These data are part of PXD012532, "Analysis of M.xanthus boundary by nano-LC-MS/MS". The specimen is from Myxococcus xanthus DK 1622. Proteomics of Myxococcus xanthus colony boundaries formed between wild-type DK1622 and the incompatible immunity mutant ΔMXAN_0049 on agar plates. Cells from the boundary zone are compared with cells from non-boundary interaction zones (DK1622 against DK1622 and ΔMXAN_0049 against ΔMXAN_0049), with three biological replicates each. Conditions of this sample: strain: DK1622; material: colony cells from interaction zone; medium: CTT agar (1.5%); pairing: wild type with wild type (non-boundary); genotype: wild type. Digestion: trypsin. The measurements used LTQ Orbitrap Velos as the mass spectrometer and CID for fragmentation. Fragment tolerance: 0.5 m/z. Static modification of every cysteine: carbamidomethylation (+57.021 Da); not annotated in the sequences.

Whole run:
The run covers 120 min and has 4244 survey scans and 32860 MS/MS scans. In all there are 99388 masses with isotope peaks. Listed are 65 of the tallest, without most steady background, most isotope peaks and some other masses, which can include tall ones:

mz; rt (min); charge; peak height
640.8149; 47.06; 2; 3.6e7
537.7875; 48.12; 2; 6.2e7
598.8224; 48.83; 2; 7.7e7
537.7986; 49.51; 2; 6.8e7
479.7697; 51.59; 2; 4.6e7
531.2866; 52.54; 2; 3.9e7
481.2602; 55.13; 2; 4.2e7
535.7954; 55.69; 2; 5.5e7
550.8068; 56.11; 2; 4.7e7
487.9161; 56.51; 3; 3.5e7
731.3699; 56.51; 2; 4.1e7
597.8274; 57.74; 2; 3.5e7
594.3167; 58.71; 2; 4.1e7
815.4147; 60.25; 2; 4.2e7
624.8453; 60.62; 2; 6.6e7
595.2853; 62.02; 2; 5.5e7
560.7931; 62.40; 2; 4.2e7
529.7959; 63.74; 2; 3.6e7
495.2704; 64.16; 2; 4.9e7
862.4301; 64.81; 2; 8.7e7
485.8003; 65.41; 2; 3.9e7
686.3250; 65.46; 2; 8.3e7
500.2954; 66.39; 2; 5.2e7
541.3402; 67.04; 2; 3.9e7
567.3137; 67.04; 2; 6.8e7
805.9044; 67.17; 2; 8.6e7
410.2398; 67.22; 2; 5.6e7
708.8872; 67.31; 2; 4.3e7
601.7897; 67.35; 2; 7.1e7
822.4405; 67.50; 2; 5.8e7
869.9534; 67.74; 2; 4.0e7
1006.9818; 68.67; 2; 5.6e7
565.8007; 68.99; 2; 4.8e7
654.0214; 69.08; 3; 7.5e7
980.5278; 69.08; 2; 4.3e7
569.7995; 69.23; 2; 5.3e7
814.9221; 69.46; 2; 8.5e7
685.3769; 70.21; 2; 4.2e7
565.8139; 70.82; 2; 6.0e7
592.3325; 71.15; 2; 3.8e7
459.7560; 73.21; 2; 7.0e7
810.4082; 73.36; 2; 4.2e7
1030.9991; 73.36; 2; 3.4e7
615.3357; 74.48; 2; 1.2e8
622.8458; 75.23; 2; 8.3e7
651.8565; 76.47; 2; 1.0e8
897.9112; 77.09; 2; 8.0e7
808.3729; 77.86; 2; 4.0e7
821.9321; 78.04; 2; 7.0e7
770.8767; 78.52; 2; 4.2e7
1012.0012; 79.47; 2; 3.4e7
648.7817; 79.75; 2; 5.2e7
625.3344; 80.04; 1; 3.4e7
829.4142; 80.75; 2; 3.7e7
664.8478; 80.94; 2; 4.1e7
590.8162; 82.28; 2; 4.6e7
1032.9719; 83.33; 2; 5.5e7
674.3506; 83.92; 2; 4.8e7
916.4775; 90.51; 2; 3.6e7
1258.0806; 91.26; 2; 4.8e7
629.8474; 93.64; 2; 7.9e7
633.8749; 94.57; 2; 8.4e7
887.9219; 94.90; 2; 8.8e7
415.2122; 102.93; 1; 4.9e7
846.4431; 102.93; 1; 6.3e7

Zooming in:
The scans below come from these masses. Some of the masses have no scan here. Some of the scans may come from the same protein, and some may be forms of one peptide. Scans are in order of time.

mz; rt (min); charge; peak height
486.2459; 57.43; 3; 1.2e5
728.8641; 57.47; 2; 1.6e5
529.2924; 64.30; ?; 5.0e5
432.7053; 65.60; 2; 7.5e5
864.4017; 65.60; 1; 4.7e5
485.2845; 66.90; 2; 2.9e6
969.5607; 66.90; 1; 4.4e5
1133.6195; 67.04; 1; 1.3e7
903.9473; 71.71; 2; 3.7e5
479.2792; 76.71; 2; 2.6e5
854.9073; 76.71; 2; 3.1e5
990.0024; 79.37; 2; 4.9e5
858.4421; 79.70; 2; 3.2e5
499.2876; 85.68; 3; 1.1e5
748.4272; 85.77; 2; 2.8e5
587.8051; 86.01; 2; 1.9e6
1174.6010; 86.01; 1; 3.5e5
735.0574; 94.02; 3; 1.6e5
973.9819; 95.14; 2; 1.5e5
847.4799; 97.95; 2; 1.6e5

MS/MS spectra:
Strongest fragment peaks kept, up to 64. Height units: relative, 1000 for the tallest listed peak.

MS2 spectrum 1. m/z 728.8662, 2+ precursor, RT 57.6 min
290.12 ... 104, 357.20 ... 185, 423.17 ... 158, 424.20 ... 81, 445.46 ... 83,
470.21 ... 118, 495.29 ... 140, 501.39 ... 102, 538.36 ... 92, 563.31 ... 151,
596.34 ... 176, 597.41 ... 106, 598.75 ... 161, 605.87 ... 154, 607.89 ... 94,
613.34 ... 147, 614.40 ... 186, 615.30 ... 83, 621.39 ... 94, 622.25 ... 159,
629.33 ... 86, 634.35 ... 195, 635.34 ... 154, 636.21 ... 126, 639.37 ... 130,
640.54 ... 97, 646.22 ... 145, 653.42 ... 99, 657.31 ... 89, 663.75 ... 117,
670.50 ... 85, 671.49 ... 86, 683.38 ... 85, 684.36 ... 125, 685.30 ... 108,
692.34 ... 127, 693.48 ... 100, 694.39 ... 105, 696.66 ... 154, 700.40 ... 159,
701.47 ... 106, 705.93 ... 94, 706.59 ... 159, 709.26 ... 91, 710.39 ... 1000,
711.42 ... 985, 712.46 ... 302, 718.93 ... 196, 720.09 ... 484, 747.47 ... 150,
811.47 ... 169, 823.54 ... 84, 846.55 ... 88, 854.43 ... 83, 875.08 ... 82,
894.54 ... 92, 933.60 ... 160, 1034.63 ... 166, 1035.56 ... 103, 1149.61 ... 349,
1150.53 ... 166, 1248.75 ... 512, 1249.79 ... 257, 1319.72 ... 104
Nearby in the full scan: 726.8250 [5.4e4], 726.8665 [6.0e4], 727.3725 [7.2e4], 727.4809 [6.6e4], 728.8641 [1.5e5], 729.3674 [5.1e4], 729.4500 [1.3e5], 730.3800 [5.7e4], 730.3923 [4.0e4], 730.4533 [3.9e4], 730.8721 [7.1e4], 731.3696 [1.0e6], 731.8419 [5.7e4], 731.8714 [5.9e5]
Interpretation: HAVDTSVLAAEGMR
Estimated probability: 99%
Source protein: Male sterility protein-like protein (MXAN_5469, Q1D161)
Interpreted peaks:
290.12 ... 104 b3-H2O, 357.20 ... 185 none, 423.17 ... 158 b4, 424.20 ... 81 none, 445.46 ... 83 none,
470.21 ... 118 none, 495.29 ... 140 none, 501.39 ... 102 none, 538.36 ... 92 none, 563.31 ... 151 y5,
596.34 ... 176 none, 597.41 ... 106 none, 598.75 ... 161 none, 605.87 ... 154 none, 607.89 ... 94 none,
613.34 ... 147 none, 614.40 ... 186 none, 615.30 ... 83 none, 621.39 ... 94 none, 622.25 ... 159 none,
629.33 ... 86 none, 634.35 ... 195 y6, 635.34 ... 154 none, 636.21 ... 126 none, 639.37 ... 130 none,
640.54 ... 97 none, 646.22 ... 145 none, 653.42 ... 99 none, 657.31 ... 89 none, 663.75 ... 117 none,
670.50 ... 85 none, 671.49 ... 86 none, 683.38 ... 85 none, 684.36 ... 125 none, 685.30 ... 108 none,
692.34 ... 127 b7-H2O, 693.48 ... 100 none, 694.39 ... 105 none, 696.66 ... 154 none, 700.40 ... 159 none,
701.47 ... 106 none, 705.93 ... 94 none, 706.59 ... 159 none, 709.26 ... 91 none, 710.39 ... 1000 b7,
711.42 ... 985 none, 712.46 ... 302 none, 718.93 ... 196 none, 720.09 ... 484 precursor-H2O^2+, 747.47 ... 150 y7,
811.47 ... 169 none, 823.54 ... 84 b8, 846.55 ... 88 y8, 854.43 ... 83 none, 875.08 ... 82 none,
894.54 ... 92 b9, 933.60 ... 160 y9, 1034.63 ... 166 y10, 1035.56 ... 103 y10 isotope, 1149.61 ... 349 y11,
1150.53 ... 166 y11 isotope, 1248.75 ... 512 y12, 1249.79 ... 257 y12 isotope, 1319.72 ... 104 y13

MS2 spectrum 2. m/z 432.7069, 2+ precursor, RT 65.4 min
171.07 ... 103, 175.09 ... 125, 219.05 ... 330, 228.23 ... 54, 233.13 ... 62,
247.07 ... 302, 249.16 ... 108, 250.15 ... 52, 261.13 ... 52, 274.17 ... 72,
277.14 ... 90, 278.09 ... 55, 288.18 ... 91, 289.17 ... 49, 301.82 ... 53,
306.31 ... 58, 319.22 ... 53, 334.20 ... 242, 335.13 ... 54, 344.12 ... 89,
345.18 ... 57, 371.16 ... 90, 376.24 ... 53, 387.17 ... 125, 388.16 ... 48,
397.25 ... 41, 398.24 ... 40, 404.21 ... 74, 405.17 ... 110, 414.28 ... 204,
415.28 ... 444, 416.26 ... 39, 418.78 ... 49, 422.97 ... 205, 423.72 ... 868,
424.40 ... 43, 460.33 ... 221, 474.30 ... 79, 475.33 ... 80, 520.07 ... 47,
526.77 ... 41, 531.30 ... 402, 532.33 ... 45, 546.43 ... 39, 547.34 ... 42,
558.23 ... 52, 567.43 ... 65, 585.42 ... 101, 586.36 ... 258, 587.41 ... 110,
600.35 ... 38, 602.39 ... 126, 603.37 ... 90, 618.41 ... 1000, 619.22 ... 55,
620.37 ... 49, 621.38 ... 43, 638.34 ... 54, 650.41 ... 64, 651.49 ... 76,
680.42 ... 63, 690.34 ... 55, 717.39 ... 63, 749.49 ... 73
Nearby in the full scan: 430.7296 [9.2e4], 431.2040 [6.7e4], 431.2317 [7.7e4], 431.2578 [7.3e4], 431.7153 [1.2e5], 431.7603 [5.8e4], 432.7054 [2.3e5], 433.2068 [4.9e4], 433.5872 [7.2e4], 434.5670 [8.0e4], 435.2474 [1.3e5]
Interpretation: DMSAWVR
Estimated probability: 99%
Source protein: Oxidoreductase, zinc-binding dehydrogenase family (MXAN_3170, Q1D7K0)
Interpreted peaks:
171.07 ... 103 none, 175.09 ... 125 y1, 219.05 ... 330 a2, 228.23 ... 54 none, 233.13 ... 62 none,
247.07 ... 302 b2, 249.16 ... 108 none, 250.15 ... 52 none, 261.13 ... 52 none, 274.17 ... 72 y2,
277.14 ... 90 none, 278.09 ... 55 none, 288.18 ... 91 none, 289.17 ... 49 none, 301.82 ... 53 none,
306.31 ... 58 none, 319.22 ... 53 none, 334.20 ... 242 b3, 335.13 ... 54 none, 344.12 ... 89 none,
345.18 ... 57 none, 371.16 ... 90 none, 376.24 ... 53 none, 387.17 ... 125 b4-H2O, 388.16 ... 48 none,
397.25 ... 41 none, 398.24 ... 40 none, 404.21 ... 74 none, 405.17 ... 110 b4, 414.28 ... 204 none,
415.28 ... 444 none, 416.26 ... 39 none, 418.78 ... 49 none, 422.97 ... 205 none, 423.72 ... 868 precursor-H2O^2+,
424.40 ... 43 none, 460.33 ... 221 y3, 474.30 ... 79 none, 475.33 ... 80 none, 520.07 ... 47 none,
526.77 ... 41 none, 531.30 ... 402 y4, 532.33 ... 45 y4 isotope, 546.43 ... 39 none, 547.34 ... 42 none,
558.23 ... 52 none, 567.43 ... 65 none, 585.42 ... 101 none, 586.36 ... 258 none, 587.41 ... 110 none,
600.35 ... 38 y5-H2O, 602.39 ... 126 none, 603.37 ... 90 none, 618.41 ... 1000 y5, 619.22 ... 55 y5 isotope,
620.37 ... 49 none, 621.38 ... 43 none, 638.34 ... 54 none, 650.41 ... 64 none, 651.49 ... 76 none,
680.42 ... 63 none, 690.34 ... 55 b6, 717.39 ... 63 none, 749.49 ... 73 y6

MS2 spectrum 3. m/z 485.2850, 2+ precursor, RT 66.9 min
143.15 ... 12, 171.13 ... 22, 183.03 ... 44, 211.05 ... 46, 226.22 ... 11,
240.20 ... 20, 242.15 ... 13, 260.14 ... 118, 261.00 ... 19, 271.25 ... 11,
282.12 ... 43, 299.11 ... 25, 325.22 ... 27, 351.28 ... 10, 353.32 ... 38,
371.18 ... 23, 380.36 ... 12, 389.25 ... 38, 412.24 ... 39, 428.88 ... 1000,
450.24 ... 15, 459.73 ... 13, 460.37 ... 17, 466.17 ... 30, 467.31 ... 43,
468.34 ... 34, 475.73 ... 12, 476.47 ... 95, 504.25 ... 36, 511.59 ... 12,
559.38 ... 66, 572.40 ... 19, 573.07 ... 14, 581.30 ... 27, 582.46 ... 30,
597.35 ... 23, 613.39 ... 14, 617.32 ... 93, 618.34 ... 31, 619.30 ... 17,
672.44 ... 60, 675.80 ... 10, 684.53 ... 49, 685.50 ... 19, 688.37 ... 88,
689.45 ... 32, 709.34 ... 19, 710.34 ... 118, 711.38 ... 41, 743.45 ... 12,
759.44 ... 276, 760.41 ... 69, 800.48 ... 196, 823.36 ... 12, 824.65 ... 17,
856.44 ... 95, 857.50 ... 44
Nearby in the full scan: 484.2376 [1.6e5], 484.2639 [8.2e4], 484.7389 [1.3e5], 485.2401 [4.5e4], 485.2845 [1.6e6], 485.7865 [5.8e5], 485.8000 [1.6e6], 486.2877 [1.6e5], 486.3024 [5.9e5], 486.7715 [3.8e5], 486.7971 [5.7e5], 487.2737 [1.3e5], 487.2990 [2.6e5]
Interpretation: LPAALDELK
Estimated probability: 99%
Source protein: Adenylosuccinate synthetase (purA, Q1D936)
Interpreted peaks:
143.15 ... 12 none, 171.13 ... 22 none, 183.03 ... 44 a2, 211.05 ... 46 b2, 226.22 ... 11 none,
240.20 ... 20 none, 242.15 ... 13 none, 260.14 ... 118 y2, 261.00 ... 19 none, 271.25 ... 11 none,
282.12 ... 43 b3, 299.11 ... 25 none, 325.22 ... 27 a4, 351.28 ... 10 none, 353.32 ... 38 b4,
371.18 ... 23 none, 380.36 ... 12 none, 389.25 ... 38 y3, 412.24 ... 39 none, 428.88 ... 1000 y8^2+,
450.24 ... 15 none, 459.73 ... 13 none, 460.37 ... 17 none, 466.17 ... 30 b5, 467.31 ... 43 none,
468.34 ... 34 none, 475.73 ... 12 none, 476.47 ... 95 precursor-H2O^2+, 504.25 ... 36 y4, 511.59 ... 12 none,
559.38 ... 66 none, 572.40 ... 19 none, 573.07 ... 14 none, 581.30 ... 27 b6, 582.46 ... 30 none,
597.35 ... 23 none, 613.39 ... 14 none, 617.32 ... 93 y5, 618.34 ... 31 y5 isotope, 619.30 ... 17 none,
672.44 ... 60 none, 675.80 ... 10 none, 684.53 ... 49 none, 685.50 ... 19 none, 688.37 ... 88 y6,
689.45 ... 32 y6 isotope, 709.34 ... 19 none, 710.34 ... 118 b7, 711.38 ... 41 b7 isotope, 743.45 ... 12 none,
759.44 ... 276 y7, 760.41 ... 69 y7 isotope, 800.48 ... 196 none, 823.36 ... 12 none, 824.65 ... 17 none,
856.44 ... 95 y8, 857.50 ... 44 y8 isotope

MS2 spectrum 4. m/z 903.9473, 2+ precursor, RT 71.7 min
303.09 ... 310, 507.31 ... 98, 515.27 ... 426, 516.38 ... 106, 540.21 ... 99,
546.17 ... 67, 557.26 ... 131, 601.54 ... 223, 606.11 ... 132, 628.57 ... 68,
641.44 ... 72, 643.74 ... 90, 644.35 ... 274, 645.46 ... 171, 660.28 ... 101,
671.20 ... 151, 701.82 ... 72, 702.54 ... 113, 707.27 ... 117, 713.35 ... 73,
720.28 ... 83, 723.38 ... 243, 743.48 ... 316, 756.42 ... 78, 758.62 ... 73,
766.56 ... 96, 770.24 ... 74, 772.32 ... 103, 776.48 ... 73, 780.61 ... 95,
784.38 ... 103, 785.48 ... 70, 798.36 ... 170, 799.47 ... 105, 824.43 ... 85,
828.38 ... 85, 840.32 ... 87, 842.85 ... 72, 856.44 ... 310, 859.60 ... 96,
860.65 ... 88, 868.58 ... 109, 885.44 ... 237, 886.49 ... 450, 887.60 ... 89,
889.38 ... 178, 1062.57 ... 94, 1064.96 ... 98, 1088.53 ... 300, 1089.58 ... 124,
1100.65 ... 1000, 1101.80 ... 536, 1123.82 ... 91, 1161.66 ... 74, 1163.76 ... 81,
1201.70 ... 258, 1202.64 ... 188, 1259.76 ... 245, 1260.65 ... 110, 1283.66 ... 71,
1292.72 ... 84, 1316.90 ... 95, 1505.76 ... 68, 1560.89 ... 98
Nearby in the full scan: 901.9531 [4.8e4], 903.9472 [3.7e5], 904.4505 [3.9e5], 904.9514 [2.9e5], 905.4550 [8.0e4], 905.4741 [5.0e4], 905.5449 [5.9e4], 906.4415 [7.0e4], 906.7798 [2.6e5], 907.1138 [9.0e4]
Interpretation: VFDEDTPFIVEPDKR
Estimated probability: 99%
Source protein: Male sterility protein-like protein (MXAN_5469, Q1D161)
Interpreted peaks:
303.09 ... 310 y2, 507.31 ... 98 none, 515.27 ... 426 y4, 516.38 ... 106 y4 isotope, 540.21 ... 99 none,
546.17 ... 67 none, 557.26 ... 131 none, 601.54 ... 223 y10^2+, 606.11 ... 132 b5, 628.57 ... 68 none,
641.44 ... 72 none, 643.74 ... 90 none, 644.35 ... 274 y5, 645.46 ... 171 none, 660.28 ... 101 none,
671.20 ... 151 none, 701.82 ... 72 none, 702.54 ... 113 none, 707.27 ... 117 b6, 713.35 ... 73 none,
720.28 ... 83 none, 723.38 ... 243 y12^2+, 743.48 ... 316 y6, 756.42 ... 78 none, 758.62 ... 73 none,
766.56 ... 96 none, 770.24 ... 74 none, 772.32 ... 103 none, 776.48 ... 73 a7, 780.61 ... 95 none,
784.38 ... 103 none, 785.48 ... 70 none, 798.36 ... 170 none, 799.47 ... 105 none, 824.43 ... 85 none,
828.38 ... 85 none, 840.32 ... 87 none, 842.85 ... 72 none, 856.44 ... 310 y7, 859.60 ... 96 none,
860.65 ... 88 none, 868.58 ... 109 none, 885.44 ... 237 none, 886.49 ... 450 none, 887.60 ... 89 none,
889.38 ... 178 none, 1062.57 ... 94 none, 1064.96 ... 98 none, 1088.53 ... 300 none, 1089.58 ... 124 none,
1100.65 ... 1000 y9, 1101.80 ... 536 y9 isotope, 1123.82 ... 91 none, 1161.66 ... 74 none, 1163.76 ... 81 b10,
1201.70 ... 258 y10, 1202.64 ... 188 y10 isotope, 1259.76 ... 245 none, 1260.65 ... 110 none, 1283.66 ... 71 none,
1292.72 ... 84 b11, 1316.90 ... 95 y11, 1505.76 ... 68 none, 1560.89 ... 98 y13

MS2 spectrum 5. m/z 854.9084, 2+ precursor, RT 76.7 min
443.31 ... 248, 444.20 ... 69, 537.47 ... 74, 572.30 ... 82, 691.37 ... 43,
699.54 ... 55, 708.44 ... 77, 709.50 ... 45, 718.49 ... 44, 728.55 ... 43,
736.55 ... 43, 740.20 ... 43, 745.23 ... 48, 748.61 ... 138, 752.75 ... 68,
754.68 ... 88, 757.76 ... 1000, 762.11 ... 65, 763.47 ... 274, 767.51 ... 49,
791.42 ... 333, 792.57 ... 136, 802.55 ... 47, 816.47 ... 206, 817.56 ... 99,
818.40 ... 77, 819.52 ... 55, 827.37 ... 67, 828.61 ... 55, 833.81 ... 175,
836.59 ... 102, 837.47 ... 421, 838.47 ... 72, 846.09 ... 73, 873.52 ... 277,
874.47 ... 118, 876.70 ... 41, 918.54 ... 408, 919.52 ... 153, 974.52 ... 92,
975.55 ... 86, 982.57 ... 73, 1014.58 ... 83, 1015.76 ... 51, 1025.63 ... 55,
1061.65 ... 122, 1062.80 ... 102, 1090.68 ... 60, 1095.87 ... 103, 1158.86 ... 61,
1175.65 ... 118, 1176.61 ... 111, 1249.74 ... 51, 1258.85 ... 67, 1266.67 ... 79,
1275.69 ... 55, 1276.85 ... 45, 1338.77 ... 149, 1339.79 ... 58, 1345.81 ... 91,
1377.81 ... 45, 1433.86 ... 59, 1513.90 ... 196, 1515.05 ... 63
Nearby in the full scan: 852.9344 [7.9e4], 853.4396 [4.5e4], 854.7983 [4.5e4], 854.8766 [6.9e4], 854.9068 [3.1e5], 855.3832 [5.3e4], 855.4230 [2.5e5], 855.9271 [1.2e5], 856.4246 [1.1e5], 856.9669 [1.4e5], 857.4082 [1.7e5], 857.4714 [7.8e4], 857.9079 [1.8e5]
Interpretation: IAWYNSTGPFEGPNR
Estimated probability: 99%
Source protein: Oxidoreductase, zinc-binding dehydrogenase family (MXAN_3170, Q1D7K0)
Interpreted peaks:
443.31 ... 248 y4, 444.20 ... 69 y4 isotope, 537.47 ... 74 none, 572.30 ... 82 y5, 691.37 ... 43 none,
699.54 ... 55 none, 708.44 ... 77 none, 709.50 ... 45 none, 718.49 ... 44 b6-NH3, 728.55 ... 43 none,
736.55 ... 43 none, 740.20 ... 43 none, 745.23 ... 48 none, 748.61 ... 138 none, 752.75 ... 68 none,
754.68 ... 88 none, 757.76 ... 1000 none, 762.11 ... 65 none, 763.47 ... 274 none, 767.51 ... 49 none,
791.42 ... 333 none, 792.57 ... 136 none, 802.55 ... 47 none, 816.47 ... 206 y7, 817.56 ... 99 y7 isotope,
818.40 ... 77 none, 819.52 ... 55 none, 827.37 ... 67 none, 828.61 ... 55 none, 833.81 ... 175 none,
836.59 ... 102 b7, 837.47 ... 421 none, 838.47 ... 72 none, 846.09 ... 73 precursor-H2O^2+, 873.52 ... 277 y8,
874.47 ... 118 y8 isotope, 876.70 ... 41 none, 918.54 ... 408 none, 919.52 ... 153 none, 974.52 ... 92 y9,
975.55 ... 86 none, 982.57 ... 73 none, 1014.58 ... 83 none, 1015.76 ... 51 none, 1025.63 ... 55 none,
1061.65 ... 122 y10, 1062.80 ... 102 y10 isotope, 1090.68 ... 60 none, 1095.87 ... 103 none, 1158.86 ... 61 none,
1175.65 ... 118 y11, 1176.61 ... 111 none, 1249.74 ... 51 b11-NH3, 1258.85 ... 67 none, 1266.67 ... 79 b11,
1275.69 ... 55 none, 1276.85 ... 45 none, 1338.77 ... 149 y12, 1339.79 ... 58 y12 isotope, 1345.81 ... 91 none,
1377.81 ... 45 none, 1433.86 ... 59 none, 1513.90 ... 196 none, 1515.05 ... 63 none

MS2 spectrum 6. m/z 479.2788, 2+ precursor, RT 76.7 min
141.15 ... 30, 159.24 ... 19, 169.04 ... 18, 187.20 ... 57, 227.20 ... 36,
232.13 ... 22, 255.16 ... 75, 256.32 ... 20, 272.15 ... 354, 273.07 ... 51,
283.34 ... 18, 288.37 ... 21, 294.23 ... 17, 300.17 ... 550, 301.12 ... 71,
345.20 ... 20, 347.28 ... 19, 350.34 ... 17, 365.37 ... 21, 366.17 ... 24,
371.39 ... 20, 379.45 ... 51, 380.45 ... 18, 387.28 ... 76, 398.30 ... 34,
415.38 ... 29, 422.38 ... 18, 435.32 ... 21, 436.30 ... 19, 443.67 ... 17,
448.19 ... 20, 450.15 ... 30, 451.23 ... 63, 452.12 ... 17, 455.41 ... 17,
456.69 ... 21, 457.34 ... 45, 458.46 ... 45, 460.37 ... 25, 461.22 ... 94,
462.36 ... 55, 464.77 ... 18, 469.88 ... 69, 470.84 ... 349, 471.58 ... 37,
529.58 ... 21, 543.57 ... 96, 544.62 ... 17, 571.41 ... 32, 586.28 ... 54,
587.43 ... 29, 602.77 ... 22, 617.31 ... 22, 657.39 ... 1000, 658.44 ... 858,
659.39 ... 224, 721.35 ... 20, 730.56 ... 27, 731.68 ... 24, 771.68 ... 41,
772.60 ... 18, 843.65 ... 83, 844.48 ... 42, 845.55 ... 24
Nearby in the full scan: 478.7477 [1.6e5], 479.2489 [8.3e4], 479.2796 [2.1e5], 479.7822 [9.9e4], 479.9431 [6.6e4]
Interpretation: WLDGVVLR
Estimated probability: 90%
Source protein: Adenylosuccinate synthetase (purA, Q1D936)
Interpreted peaks:
141.15 ... 30 none, 159.24 ... 19 none, 169.04 ... 18 none, 187.20 ... 57 none, 227.20 ... 36 none,
232.13 ... 22 none, 255.16 ... 75 none, 256.32 ... 20 none, 272.15 ... 354 a2 or y5^2+, 273.07 ... 51 none,
283.34 ... 18 none, 288.37 ... 21 y2, 294.23 ... 17 none, 300.17 ... 550 b2, 301.12 ... 71 none,
345.20 ... 20 none, 347.28 ... 19 none, 350.34 ... 17 none, 365.37 ... 21 none, 366.17 ... 24 none,
371.39 ... 20 none, 379.45 ... 51 none, 380.45 ... 18 none, 387.28 ... 76 none, 398.30 ... 34 none,
415.38 ... 29 b3, 422.38 ... 18 none, 435.32 ... 21 none, 436.30 ... 19 none, 443.67 ... 17 none,
448.19 ... 20 none, 450.15 ... 30 none, 451.23 ... 63 none, 452.12 ... 17 none, 455.41 ... 17 none,
456.69 ... 21 none, 457.34 ... 45 none, 458.46 ... 45 none, 460.37 ... 25 none, 461.22 ... 94 none,
462.36 ... 55 none, 464.77 ... 18 none, 469.88 ... 69 none, 470.84 ... 349 none, 471.58 ... 37 none,
529.58 ... 21 none, 543.57 ... 96 y5, 544.62 ... 17 y5 isotope, 571.41 ... 32 b5, 586.28 ... 54 none,
587.43 ... 29 none, 602.77 ... 22 none, 617.31 ... 22 none, 657.39 ... 1000 none, 658.44 ... 858 y6,
659.39 ... 224 y6 isotope, 721.35 ... 20 none, 730.56 ... 27 none, 731.68 ... 24 none, 771.68 ... 41 none,
772.60 ... 18 none, 843.65 ... 83 none, 844.48 ... 42 none, 845.55 ... 24 none

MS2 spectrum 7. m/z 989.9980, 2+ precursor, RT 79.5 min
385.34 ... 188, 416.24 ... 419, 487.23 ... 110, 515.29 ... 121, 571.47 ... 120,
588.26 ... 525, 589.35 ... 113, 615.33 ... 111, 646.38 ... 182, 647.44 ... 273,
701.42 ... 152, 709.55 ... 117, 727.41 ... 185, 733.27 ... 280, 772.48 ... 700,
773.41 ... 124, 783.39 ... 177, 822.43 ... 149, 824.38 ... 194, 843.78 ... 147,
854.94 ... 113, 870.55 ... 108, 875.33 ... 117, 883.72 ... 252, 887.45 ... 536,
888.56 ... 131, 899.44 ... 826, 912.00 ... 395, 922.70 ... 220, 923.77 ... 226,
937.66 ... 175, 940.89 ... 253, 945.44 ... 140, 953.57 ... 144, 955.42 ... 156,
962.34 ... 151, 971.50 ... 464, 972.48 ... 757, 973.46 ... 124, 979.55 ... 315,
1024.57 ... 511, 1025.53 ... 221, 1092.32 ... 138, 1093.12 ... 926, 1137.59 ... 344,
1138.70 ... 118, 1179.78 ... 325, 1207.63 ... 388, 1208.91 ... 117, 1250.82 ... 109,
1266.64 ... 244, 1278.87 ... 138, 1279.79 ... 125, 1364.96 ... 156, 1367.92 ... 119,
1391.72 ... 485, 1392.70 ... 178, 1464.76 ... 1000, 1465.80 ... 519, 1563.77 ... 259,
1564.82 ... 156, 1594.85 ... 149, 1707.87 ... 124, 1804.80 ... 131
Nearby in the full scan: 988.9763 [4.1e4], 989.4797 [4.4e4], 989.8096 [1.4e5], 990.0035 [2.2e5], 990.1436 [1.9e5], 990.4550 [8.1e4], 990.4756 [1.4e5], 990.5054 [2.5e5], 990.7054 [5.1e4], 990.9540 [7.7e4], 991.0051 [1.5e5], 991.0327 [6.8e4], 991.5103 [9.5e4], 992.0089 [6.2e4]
Interpretation: VGGGPFPTELHDAIGDQLR
Estimated probability: 99%
Source protein: Adenylosuccinate synthetase (purA, Q1D936)
Interpreted peaks:
385.34 ... 188 none, 416.24 ... 419 y3, 487.23 ... 110 a6, 515.29 ... 121 b6, 571.47 ... 120 none,
588.26 ... 525 y5, 589.35 ... 113 y5 isotope, 615.33 ... 111 none, 646.38 ... 182 none, 647.44 ... 273 none,
701.42 ... 152 y6, 709.55 ... 117 none, 727.41 ... 185 none, 733.27 ... 280 none, 772.48 ... 700 y7,
773.41 ... 124 y7 isotope, 783.39 ... 177 none, 822.43 ... 149 none, 824.38 ... 194 b9-H2O, 843.78 ... 147 none,
854.94 ... 113 y15^2+, 870.55 ... 108 y8-NH3, 875.33 ... 117 none, 883.72 ... 252 y16^2+, 887.45 ... 536 y8,
888.56 ... 131 y8 isotope, 899.44 ... 826 none, 912.00 ... 395 y17^2+, 922.70 ... 220 none, 923.77 ... 226 none,
937.66 ... 175 none, 940.89 ... 253 none, 945.44 ... 140 none, 953.57 ... 144 none, 955.42 ... 156 b10,
962.34 ... 151 none, 971.50 ... 464 none, 972.48 ... 757 none, 973.46 ... 124 none, 979.55 ... 315 none,
1024.57 ... 511 y9, 1025.53 ... 221 y9 isotope, 1092.32 ... 138 none, 1093.12 ... 926 none, 1137.59 ... 344 y10,
1138.70 ... 118 y10 isotope, 1179.78 ... 325 none, 1207.63 ... 388 b12, 1208.91 ... 117 none, 1250.82 ... 109 none,
1266.64 ... 244 y11, 1278.87 ... 138 none, 1279.79 ... 125 none, 1364.96 ... 156 none, 1367.92 ... 119 none,
1391.72 ... 485 b14, 1392.70 ... 178 b14 isotope, 1464.76 ... 1000 y13, 1465.80 ... 519 y13 isotope, 1563.77 ... 259 b16,
1564.82 ... 156 b16 isotope, 1594.85 ... 149 y14-NH3, 1707.87 ... 124 none, 1804.80 ... 131 none

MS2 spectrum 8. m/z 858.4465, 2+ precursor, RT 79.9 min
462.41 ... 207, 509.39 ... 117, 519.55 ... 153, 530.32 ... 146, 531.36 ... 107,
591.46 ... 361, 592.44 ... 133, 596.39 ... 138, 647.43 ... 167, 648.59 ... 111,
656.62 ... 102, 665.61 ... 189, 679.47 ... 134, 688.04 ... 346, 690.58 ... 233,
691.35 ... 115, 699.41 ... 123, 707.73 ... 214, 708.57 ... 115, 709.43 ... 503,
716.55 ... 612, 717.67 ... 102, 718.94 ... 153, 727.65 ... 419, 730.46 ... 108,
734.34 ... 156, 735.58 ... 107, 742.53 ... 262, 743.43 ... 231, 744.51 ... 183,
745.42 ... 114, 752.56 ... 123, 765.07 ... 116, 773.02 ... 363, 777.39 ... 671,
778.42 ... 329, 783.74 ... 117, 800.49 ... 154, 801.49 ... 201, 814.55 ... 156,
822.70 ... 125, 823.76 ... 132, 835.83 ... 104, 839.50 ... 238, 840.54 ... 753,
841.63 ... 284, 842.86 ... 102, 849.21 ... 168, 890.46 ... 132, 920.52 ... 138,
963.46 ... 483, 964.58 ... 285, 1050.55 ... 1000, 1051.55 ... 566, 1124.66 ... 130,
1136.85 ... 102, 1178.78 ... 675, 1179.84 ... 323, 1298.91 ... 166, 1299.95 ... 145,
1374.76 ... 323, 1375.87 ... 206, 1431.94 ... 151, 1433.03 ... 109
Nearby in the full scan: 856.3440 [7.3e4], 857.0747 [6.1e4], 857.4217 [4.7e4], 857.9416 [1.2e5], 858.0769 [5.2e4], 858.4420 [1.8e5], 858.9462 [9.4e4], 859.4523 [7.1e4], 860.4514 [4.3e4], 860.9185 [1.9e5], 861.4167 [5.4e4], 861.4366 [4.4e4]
Interpretation: LGLGPVQSWSVEEASR isolated at M+1
Estimated probability: 99%
Source protein: Male sterility protein-like protein (MXAN_5469, Q1D161)
Interpreted peaks:
462.41 ... 207 y4, 509.39 ... 117 a6, 519.55 ... 153 b6-H2O, 530.32 ... 146 none, 531.36 ... 107 none,
591.46 ... 361 y5, 592.44 ... 133 y5 isotope, 596.39 ... 138 none, 647.43 ... 167 b7-H2O, 648.59 ... 111 none,
656.62 ... 102 none, 665.61 ... 189 b7, 679.47 ... 134 none, 688.04 ... 346 y12^2+, 690.58 ... 233 y6,
691.35 ... 115 none, 699.41 ... 123 none, 707.73 ... 214 none, 708.57 ... 115 none, 709.43 ... 503 none,
716.55 ... 612 y13^2+, 717.67 ... 102 none, 718.94 ... 153 none, 727.65 ... 419 none, 730.46 ... 108 none,
734.34 ... 156 none, 735.58 ... 107 none, 742.53 ... 262 none, 743.43 ... 231 none, 744.51 ... 183 none,
745.42 ... 114 none, 752.56 ... 123 b8, 765.07 ... 116 none, 773.02 ... 363 y14^2+, 777.39 ... 671 y7,
778.42 ... 329 y7 isotope, 783.74 ... 117 none, 800.49 ... 154 none, 801.49 ... 201 y15^2+, 814.55 ... 156 none,
822.70 ... 125 none, 823.76 ... 132 none, 835.83 ... 104 none, 839.50 ... 238 none, 840.54 ... 753 none,
841.63 ... 284 none, 842.86 ... 102 none, 849.21 ... 168 precursor-H2O^2+, 890.46 ... 132 none, 920.52 ... 138 b9-H2O,
963.46 ... 483 y8, 964.58 ... 285 y8 isotope, 1050.55 ... 1000 y9, 1051.55 ... 566 y9 isotope, 1124.66 ... 130 b11,
1136.85 ... 102 none, 1178.78 ... 675 y10, 1179.84 ... 323 y10 isotope, 1298.91 ... 166 none, 1299.95 ... 145 none,
1374.76 ... 323 y12, 1375.87 ... 206 y12 isotope, 1431.94 ... 151 y13, 1433.03 ... 109 y13 isotope

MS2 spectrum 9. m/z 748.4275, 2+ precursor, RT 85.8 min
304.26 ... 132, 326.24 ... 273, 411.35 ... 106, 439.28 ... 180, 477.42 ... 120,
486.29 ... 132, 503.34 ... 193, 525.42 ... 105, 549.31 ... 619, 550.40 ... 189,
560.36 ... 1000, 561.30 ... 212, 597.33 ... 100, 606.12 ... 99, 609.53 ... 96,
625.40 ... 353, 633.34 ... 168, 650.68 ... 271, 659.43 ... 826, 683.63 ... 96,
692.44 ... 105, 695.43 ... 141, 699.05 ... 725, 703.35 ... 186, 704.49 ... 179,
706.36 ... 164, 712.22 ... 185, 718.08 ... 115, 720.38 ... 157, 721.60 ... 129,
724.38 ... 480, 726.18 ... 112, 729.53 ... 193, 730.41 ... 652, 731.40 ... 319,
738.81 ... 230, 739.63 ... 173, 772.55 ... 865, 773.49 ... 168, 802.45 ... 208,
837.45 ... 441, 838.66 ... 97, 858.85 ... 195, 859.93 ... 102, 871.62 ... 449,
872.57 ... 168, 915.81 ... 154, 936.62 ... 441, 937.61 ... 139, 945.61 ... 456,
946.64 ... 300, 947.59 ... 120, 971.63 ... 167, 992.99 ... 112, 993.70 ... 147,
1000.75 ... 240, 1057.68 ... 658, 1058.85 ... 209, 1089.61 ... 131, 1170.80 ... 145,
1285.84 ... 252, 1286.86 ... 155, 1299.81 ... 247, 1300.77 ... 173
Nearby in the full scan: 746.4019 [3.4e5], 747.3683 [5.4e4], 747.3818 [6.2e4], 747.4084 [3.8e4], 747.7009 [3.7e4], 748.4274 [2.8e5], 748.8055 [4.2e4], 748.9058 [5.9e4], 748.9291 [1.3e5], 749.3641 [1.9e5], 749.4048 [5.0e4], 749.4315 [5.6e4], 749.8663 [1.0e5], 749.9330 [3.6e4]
Interpretation: PLDLGEVIVGGTVAR
Estimated probability: 99%
Source protein: Oxidoreductase, zinc-binding dehydrogenase family (MXAN_3170, Q1D7K0)
Interpreted peaks:
304.26 ... 132 none, 326.24 ... 273 b3, 411.35 ... 106 a4, 439.28 ... 180 b4, 477.42 ... 120 none,
486.29 ... 132 y5-NH3, 503.34 ... 193 y5, 525.42 ... 105 none, 549.31 ... 619 none, 550.40 ... 189 none,
560.36 ... 1000 y6, 561.30 ... 212 y6 isotope, 597.33 ... 100 a6, 606.12 ... 99 none, 609.53 ... 96 none,
625.40 ... 353 b6, 633.34 ... 168 none, 650.68 ... 271 none, 659.43 ... 826 y7, 683.63 ... 96 none,
692.44 ... 105 none, 695.43 ... 141 none, 699.05 ... 725 none, 703.35 ... 186 none, 704.49 ... 179 none,
706.36 ... 164 b7-H2O, 712.22 ... 185 none, 718.08 ... 115 none, 720.38 ... 157 none, 721.60 ... 129 none,
724.38 ... 480 b7, 726.18 ... 112 none, 729.53 ... 193 none, 730.41 ... 652 none, 731.40 ... 319 none,
738.81 ... 230 none, 739.63 ... 173 none, 772.55 ... 865 y8, 773.49 ... 168 y8 isotope, 802.45 ... 208 none,
837.45 ... 441 b8, 838.66 ... 97 none, 858.85 ... 195 none, 859.93 ... 102 none, 871.62 ... 449 y9,
872.57 ... 168 y9 isotope, 915.81 ... 154 none, 936.62 ... 441 b9, 937.61 ... 139 b9 isotope, 945.61 ... 456 none,
946.64 ... 300 none, 947.59 ... 120 none, 971.63 ... 167 none, 992.99 ... 112 none, 993.70 ... 147 b10,
1000.75 ... 240 y10, 1057.68 ... 658 y11, 1058.85 ... 209 y11 isotope, 1089.61 ... 131 none, 1170.80 ... 145 y12,
1285.84 ... 252 y13, 1286.86 ... 155 y13 isotope, 1299.81 ... 247 none, 1300.77 ... 173 none

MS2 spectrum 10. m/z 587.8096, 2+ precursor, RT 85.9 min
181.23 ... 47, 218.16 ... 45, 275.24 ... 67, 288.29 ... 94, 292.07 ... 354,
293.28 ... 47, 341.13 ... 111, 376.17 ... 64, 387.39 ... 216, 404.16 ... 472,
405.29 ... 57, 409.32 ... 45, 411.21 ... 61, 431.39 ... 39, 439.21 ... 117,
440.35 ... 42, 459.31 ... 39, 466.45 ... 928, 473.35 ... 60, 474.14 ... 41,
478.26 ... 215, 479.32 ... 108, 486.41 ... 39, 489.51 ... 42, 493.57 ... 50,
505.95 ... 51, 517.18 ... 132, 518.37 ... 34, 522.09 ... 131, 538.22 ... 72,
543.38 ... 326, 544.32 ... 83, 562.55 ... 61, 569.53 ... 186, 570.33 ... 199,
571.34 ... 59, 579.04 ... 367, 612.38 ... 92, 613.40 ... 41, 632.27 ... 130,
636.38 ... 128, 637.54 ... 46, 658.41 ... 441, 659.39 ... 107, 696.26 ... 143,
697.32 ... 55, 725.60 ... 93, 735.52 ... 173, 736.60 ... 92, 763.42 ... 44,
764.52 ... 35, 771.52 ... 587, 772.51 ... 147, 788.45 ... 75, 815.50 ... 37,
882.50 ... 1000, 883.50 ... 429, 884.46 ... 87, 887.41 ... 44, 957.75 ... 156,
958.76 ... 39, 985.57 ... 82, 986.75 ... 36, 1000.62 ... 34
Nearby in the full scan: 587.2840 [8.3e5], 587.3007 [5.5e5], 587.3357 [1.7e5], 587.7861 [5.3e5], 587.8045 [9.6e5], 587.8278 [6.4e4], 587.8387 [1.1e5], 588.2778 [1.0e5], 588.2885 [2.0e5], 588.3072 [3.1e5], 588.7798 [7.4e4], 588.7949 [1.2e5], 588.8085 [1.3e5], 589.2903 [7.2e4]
Compared with scan 6, the neutral mass is about 217.06 Da heavier. Recurring here: that scan's y2, y5 and y6. Moved by the same mass: that scan's b2 to 517.18 (b4 here), b3 to 632.27 (b5 here), b5 to 788.45 (b7 here).
Interpretation: CGWLDGVVLR
Estimated probability: 99%
Source protein: Adenylosuccinate synthetase (purA, Q1D936)
Interpreted peaks:
181.23 ... 47 none, 218.16 ... 45 b2, 275.24 ... 67 none, 288.29 ... 94 y2, 292.07 ... 354 none,
293.28 ... 47 none, 341.13 ... 111 none, 376.17 ... 64 a3, 387.39 ... 216 y3, 404.16 ... 472 b3,
405.29 ... 57 b3 isotope, 409.32 ... 45 none, 411.21 ... 61 none, 431.39 ... 39 none, 439.21 ... 117 none,
440.35 ... 42 none, 459.31 ... 39 none, 466.45 ... 928 none, 473.35 ... 60 none, 474.14 ... 41 none,
478.26 ... 215 none, 479.32 ... 108 none, 486.41 ... 39 y4, 489.51 ... 42 none, 493.57 ... 50 none,
505.95 ... 51 none, 517.18 ... 132 b4, 518.37 ... 34 b4 isotope, 522.09 ... 131 none, 538.22 ... 72 none,
543.38 ... 326 y5, 544.32 ... 83 y5 isotope, 562.55 ... 61 none, 569.53 ... 186 none, 570.33 ... 199 none,
571.34 ... 59 none, 579.04 ... 367 precursor-H2O^2+, 612.38 ... 92 none, 613.40 ... 41 none, 632.27 ... 130 b5,
636.38 ... 128 none, 637.54 ... 46 none, 658.41 ... 441 y6, 659.39 ... 107 y6 isotope, 696.26 ... 143 none,
697.32 ... 55 none, 725.60 ... 93 none, 735.52 ... 173 none, 736.60 ... 92 none, 763.42 ... 44 none,
764.52 ... 35 none, 771.52 ... 587 y7, 772.51 ... 147 y7 isotope, 788.45 ... 75 b7, 815.50 ... 37 none,
882.50 ... 1000 none, 883.50 ... 429 none, 884.46 ... 87 none, 887.41 ... 44 b8, 957.75 ... 156 y8,
958.76 ... 39 y8 isotope, 985.57 ... 82 none, 986.75 ... 36 none, 1000.62 ... 34 b9

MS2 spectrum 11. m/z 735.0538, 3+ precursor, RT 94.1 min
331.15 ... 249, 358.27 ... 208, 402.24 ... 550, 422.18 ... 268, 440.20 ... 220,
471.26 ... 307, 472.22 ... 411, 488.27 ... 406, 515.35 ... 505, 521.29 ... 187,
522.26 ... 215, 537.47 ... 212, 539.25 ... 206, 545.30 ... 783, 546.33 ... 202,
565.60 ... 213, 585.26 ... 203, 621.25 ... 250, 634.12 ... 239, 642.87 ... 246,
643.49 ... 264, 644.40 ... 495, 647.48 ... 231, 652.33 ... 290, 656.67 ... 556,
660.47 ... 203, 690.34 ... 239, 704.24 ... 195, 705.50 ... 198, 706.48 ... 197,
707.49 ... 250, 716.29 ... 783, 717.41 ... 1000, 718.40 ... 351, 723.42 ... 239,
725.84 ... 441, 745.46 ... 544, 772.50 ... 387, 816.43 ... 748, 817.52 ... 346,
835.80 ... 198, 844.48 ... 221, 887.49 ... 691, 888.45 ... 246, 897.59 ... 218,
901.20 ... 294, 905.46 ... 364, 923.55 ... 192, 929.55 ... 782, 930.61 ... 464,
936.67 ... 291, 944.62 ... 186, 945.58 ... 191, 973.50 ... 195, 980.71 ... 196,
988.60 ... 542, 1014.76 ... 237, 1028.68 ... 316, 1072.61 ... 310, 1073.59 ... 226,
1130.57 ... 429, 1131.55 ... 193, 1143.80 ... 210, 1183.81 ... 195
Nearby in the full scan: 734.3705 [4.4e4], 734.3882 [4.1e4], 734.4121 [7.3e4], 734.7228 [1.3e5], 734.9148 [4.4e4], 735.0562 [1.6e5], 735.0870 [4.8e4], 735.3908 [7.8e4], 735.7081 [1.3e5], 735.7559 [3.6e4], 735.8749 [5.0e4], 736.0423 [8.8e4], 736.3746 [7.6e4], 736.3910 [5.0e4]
Interpretation: VKPIYETLQGWDEQIAGVR isolated at M+1
Estimated probability: 75%
Other candidates: VKPIYETLQ[Deamidated]GWDEQIAGVR [10%]
A deamidated peptide is hard to tell from a heavier isotope of the unmodified one.
Source protein: Adenylosuccinate synthetase (purA, Q1D936)
Interpreted peaks, assuming the first:
331.15 ... 249 y3, 358.27 ... 208 none, 402.24 ... 550 y4, 422.18 ... 268 none, 440.20 ... 220 none,
471.26 ... 307 none, 472.22 ... 411 none, 488.27 ... 406 none, 515.35 ... 505 y5, 521.29 ... 187 none,
522.26 ... 215 none, 537.47 ... 212 y9^2+, 539.25 ... 206 none, 545.30 ... 783 none, 546.33 ... 202 none,
565.60 ... 213 b10^2+ or y10^2+, 585.26 ... 203 none, 621.25 ... 250 none, 634.12 ... 239 none, 642.87 ... 246 none,
643.49 ... 264 y6, 644.40 ... 495 none, 647.48 ... 231 none, 652.33 ... 290 none, 656.67 ... 556 none,
660.47 ... 203 none, 690.34 ... 239 none, 704.24 ... 195 none, 705.50 ... 198 none, 706.48 ... 197 none,
707.49 ... 250 none, 716.29 ... 783 b12^2+, 717.41 ... 1000 none, 718.40 ... 351 none, 723.42 ... 239 none,
725.84 ... 441 none, 745.46 ... 544 none, 772.50 ... 387 y7, 816.43 ... 748 none, 817.52 ... 346 none,
835.80 ... 198 none, 844.48 ... 221 b14^2+, 887.49 ... 691 y8, 888.45 ... 246 y8 isotope, 897.59 ... 218 none,
901.20 ... 294 b15^2+, 905.46 ... 364 none, 923.55 ... 192 none, 929.55 ... 782 none, 930.61 ... 464 none,
936.67 ... 291 b16^2+, 944.62 ... 186 b8, 945.58 ... 191 none, 973.50 ... 195 none, 980.71 ... 196 none,
988.60 ... 542 none, 1014.76 ... 237 b18^2+, 1028.68 ... 316 none, 1072.61 ... 310 b9, 1073.59 ... 226 none,
1130.57 ... 429 y10, 1131.55 ... 193 y10 isotope, 1143.80 ... 210 none, 1183.81 ... 195 none

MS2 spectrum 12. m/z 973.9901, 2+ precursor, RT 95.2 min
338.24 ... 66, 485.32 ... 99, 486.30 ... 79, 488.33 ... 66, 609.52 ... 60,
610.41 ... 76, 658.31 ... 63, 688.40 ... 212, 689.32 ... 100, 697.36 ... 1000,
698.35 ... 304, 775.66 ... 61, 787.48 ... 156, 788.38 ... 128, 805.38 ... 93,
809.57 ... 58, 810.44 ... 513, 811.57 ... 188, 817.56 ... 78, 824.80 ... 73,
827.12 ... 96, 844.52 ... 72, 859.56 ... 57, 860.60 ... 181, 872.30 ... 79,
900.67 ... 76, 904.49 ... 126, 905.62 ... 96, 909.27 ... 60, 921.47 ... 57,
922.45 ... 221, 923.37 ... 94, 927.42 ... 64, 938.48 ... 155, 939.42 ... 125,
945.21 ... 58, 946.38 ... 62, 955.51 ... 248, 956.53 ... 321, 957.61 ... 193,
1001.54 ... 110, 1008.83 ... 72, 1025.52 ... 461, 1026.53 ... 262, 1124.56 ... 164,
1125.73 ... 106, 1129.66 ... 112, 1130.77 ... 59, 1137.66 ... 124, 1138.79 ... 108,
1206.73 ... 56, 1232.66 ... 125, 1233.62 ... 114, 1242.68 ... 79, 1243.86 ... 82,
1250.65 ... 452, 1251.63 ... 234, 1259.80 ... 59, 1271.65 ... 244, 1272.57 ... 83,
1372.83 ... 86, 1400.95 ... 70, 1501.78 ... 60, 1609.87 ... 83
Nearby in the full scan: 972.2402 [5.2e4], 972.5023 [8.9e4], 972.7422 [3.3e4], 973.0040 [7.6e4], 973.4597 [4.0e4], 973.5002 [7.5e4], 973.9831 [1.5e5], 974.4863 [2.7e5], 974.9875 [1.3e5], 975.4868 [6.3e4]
Interpretation: GFIQTEFVSQLPDFYR
Estimated probability: 99%
Source protein: Oxidoreductase, zinc-binding dehydrogenase family (MXAN_3170, Q1D7K0)
Interpreted peaks:
338.24 ... 66 y2, 485.32 ... 99 y3, 486.30 ... 79 none, 488.33 ... 66 none, 609.52 ... 60 none,
610.41 ... 76 none, 658.31 ... 63 b6-H2O, 688.40 ... 212 none, 689.32 ... 100 none, 697.36 ... 1000 y5,
698.35 ... 304 y5 isotope, 775.66 ... 61 none, 787.48 ... 156 none, 788.38 ... 128 none, 805.38 ... 93 b7-H2O,
809.57 ... 58 none, 810.44 ... 513 y6, 811.57 ... 188 y6 isotope, 817.56 ... 78 none, 824.80 ... 73 none,
827.12 ... 96 none, 844.52 ... 72 none, 859.56 ... 57 none, 860.60 ... 181 none, 872.30 ... 79 none,
900.67 ... 76 none, 904.49 ... 126 b8-H2O, 905.62 ... 96 none, 909.27 ... 60 none, 921.47 ... 57 y7-NH3,
922.45 ... 221 b8, 923.37 ... 94 b8 isotope, 927.42 ... 64 none, 938.48 ... 155 y7, 939.42 ... 125 none,
945.21 ... 58 none, 946.38 ... 62 none, 955.51 ... 248 none, 956.53 ... 321 none, 957.61 ... 193 none,
1001.54 ... 110 none, 1008.83 ... 72 none, 1025.52 ... 461 y8, 1026.53 ... 262 y8 isotope, 1124.56 ... 164 y9,
1125.73 ... 106 y9 isotope, 1129.66 ... 112 none, 1130.77 ... 59 none, 1137.66 ... 124 b10, 1138.79 ... 108 b10 isotope,
1206.73 ... 56 none, 1232.66 ... 125 b11-H2O, 1233.62 ... 114 none, 1242.68 ... 79 none, 1243.86 ... 82 none,
1250.65 ... 452 b11, 1251.63 ... 234 b11 isotope, 1259.80 ... 59 none, 1271.65 ... 244 y10, 1272.57 ... 83 y10 isotope,
1372.83 ... 86 none, 1400.95 ... 70 none, 1501.78 ... 60 y12, 1609.87 ... 83 b14

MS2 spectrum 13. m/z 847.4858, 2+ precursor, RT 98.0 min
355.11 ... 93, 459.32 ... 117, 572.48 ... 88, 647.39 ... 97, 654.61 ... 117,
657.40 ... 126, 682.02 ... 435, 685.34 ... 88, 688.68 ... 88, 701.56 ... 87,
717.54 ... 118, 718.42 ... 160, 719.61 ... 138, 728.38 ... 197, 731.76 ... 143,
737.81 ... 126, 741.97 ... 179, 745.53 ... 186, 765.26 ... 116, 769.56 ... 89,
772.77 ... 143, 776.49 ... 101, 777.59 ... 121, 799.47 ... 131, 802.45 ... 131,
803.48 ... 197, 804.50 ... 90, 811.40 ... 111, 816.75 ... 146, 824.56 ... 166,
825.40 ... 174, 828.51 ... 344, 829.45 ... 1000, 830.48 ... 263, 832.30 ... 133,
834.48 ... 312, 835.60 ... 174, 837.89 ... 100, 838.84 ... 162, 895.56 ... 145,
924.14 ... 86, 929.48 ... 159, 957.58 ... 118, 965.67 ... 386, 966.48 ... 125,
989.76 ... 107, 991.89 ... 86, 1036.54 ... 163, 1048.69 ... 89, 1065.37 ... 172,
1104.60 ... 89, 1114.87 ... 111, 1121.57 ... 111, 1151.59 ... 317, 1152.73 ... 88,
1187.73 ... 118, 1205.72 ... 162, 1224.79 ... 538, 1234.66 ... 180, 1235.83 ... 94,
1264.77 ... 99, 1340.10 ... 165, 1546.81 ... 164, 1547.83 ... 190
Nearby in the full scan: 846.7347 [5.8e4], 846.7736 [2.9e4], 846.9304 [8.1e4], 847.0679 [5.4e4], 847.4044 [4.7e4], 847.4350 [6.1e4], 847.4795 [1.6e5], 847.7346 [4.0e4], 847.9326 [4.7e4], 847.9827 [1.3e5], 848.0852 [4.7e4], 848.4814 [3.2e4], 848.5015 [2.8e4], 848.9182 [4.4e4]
Interpretation: GVVVDPAVLVGEIDALK
Estimated probability: 99%
Source protein: Adenylosuccinate synthetase (purA, Q1D936)
Interpreted peaks:
355.11 ... 93 b4, 459.32 ... 117 none, 572.48 ... 88 none, 647.39 ... 97 none, 654.61 ... 117 none,
657.40 ... 126 none, 682.02 ... 435 none, 685.34 ... 88 none, 688.68 ... 88 y6, 701.56 ... 87 none,
717.54 ... 118 none, 718.42 ... 160 none, 719.61 ... 138 none, 728.38 ... 197 y7-NH3, 731.76 ... 143 none,
737.81 ... 126 none, 741.97 ... 179 none, 745.53 ... 186 y7, 765.26 ... 116 none, 769.56 ... 89 y15^2+,
772.77 ... 143 none, 776.49 ... 101 none, 777.59 ... 121 none, 799.47 ... 131 none, 802.45 ... 131 none,
803.48 ... 197 none, 804.50 ... 90 none, 811.40 ... 111 none, 816.75 ... 146 none, 824.56 ... 166 none,
825.40 ... 174 none, 828.51 ... 344 none, 829.45 ... 1000 none, 830.48 ... 263 none, 832.30 ... 133 none,
834.48 ... 312 none, 835.60 ... 174 none, 837.89 ... 100 none, 838.84 ... 162 precursor-H2O^2+, 895.56 ... 145 none,
924.14 ... 86 none, 929.48 ... 159 none, 957.58 ... 118 y9, 965.67 ... 386 none, 966.48 ... 125 none,
989.76 ... 107 none, 991.89 ... 86 none, 1036.54 ... 163 none, 1048.69 ... 89 none, 1065.37 ... 172 none,
1104.60 ... 89 none, 1114.87 ... 111 none, 1121.57 ... 111 none, 1151.59 ... 317 none, 1152.73 ... 88 none,
1187.73 ... 118 none, 1205.72 ... 162 none, 1224.79 ... 538 y12, 1234.66 ... 180 none, 1235.83 ... 94 none,
1264.77 ... 99 none, 1340.10 ... 165 none, 1546.81 ... 164 none, 1547.83 ... 190 b16

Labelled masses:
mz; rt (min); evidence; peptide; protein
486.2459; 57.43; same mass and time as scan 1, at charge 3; HAVDTSVLAAEGMR; Male sterility protein-like protein (Q1D161)
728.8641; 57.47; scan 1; HAVDTSVLAAEGMR; Male sterility protein-like protein (Q1D161)
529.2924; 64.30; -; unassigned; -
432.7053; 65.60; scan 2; DMSAWVR; Oxidoreductase, zinc-binding dehydrogenase family (Q1D7K0)
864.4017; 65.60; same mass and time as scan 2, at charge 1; DMSAWVR; Oxidoreductase, zinc-binding dehydrogenase family (Q1D7K0)
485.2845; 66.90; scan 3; LPAALDELK; purA
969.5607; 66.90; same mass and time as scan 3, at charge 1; LPAALDELK; purA
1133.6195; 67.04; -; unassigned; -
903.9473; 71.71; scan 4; VFDEDTPFIVEPDKR; Male sterility protein-like protein (Q1D161)
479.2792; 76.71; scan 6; WLDGVVLR; purA
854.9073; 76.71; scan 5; IAWYNSTGPFEGPNR; Oxidoreductase, zinc-binding dehydrogenase family (Q1D7K0)
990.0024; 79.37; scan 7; VGGGPFPTELHDAIGDQLR; purA
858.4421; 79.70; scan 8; LGLGPVQSWSVEEASR isolated at M+1; Male sterility protein-like protein (Q1D161)
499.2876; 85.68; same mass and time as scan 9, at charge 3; PLDLGEVIVGGTVAR; Oxidoreductase, zinc-binding dehydrogenase family (Q1D7K0)
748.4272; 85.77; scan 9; PLDLGEVIVGGTVAR; Oxidoreductase, zinc-binding dehydrogenase family (Q1D7K0)
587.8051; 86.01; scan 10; CGWLDGVVLR; purA
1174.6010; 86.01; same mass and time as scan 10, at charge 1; CGWLDGVVLR; purA
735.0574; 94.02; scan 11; VKPIYETLQGWDEQIAGVR isolated at M+1 (uncertain); purA
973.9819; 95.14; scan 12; GFIQTEFVSQLPDFYR; Oxidoreductase, zinc-binding dehydrogenase family (Q1D7K0)
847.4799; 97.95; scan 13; GVVVDPAVLVGEIDALK; purA

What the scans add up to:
- Scans 1, 4 and 8: 3 peptides of Male sterility protein-like protein (MXAN_5469, Q1D161). These scans cover residues 116-130, 133-146 and 237-252 of its 298 residues.
- Scans 2, 5, 9 and 12: 4 peptides of Oxidoreductase, zinc-binding dehydrogenase family (MXAN_3170, Q1D7K0). These scans cover residues 71-85, 254-268 and 285-307 of its 348 residues.
- Scans 3, 6, 7, 10, 11 and 13: 6 peptides of Adenylosuccinate synthetase (purA, Q1D936). These scans cover residues 71-87, 166-174, 279-297, 313-322 and 373-391 of its 436 residues.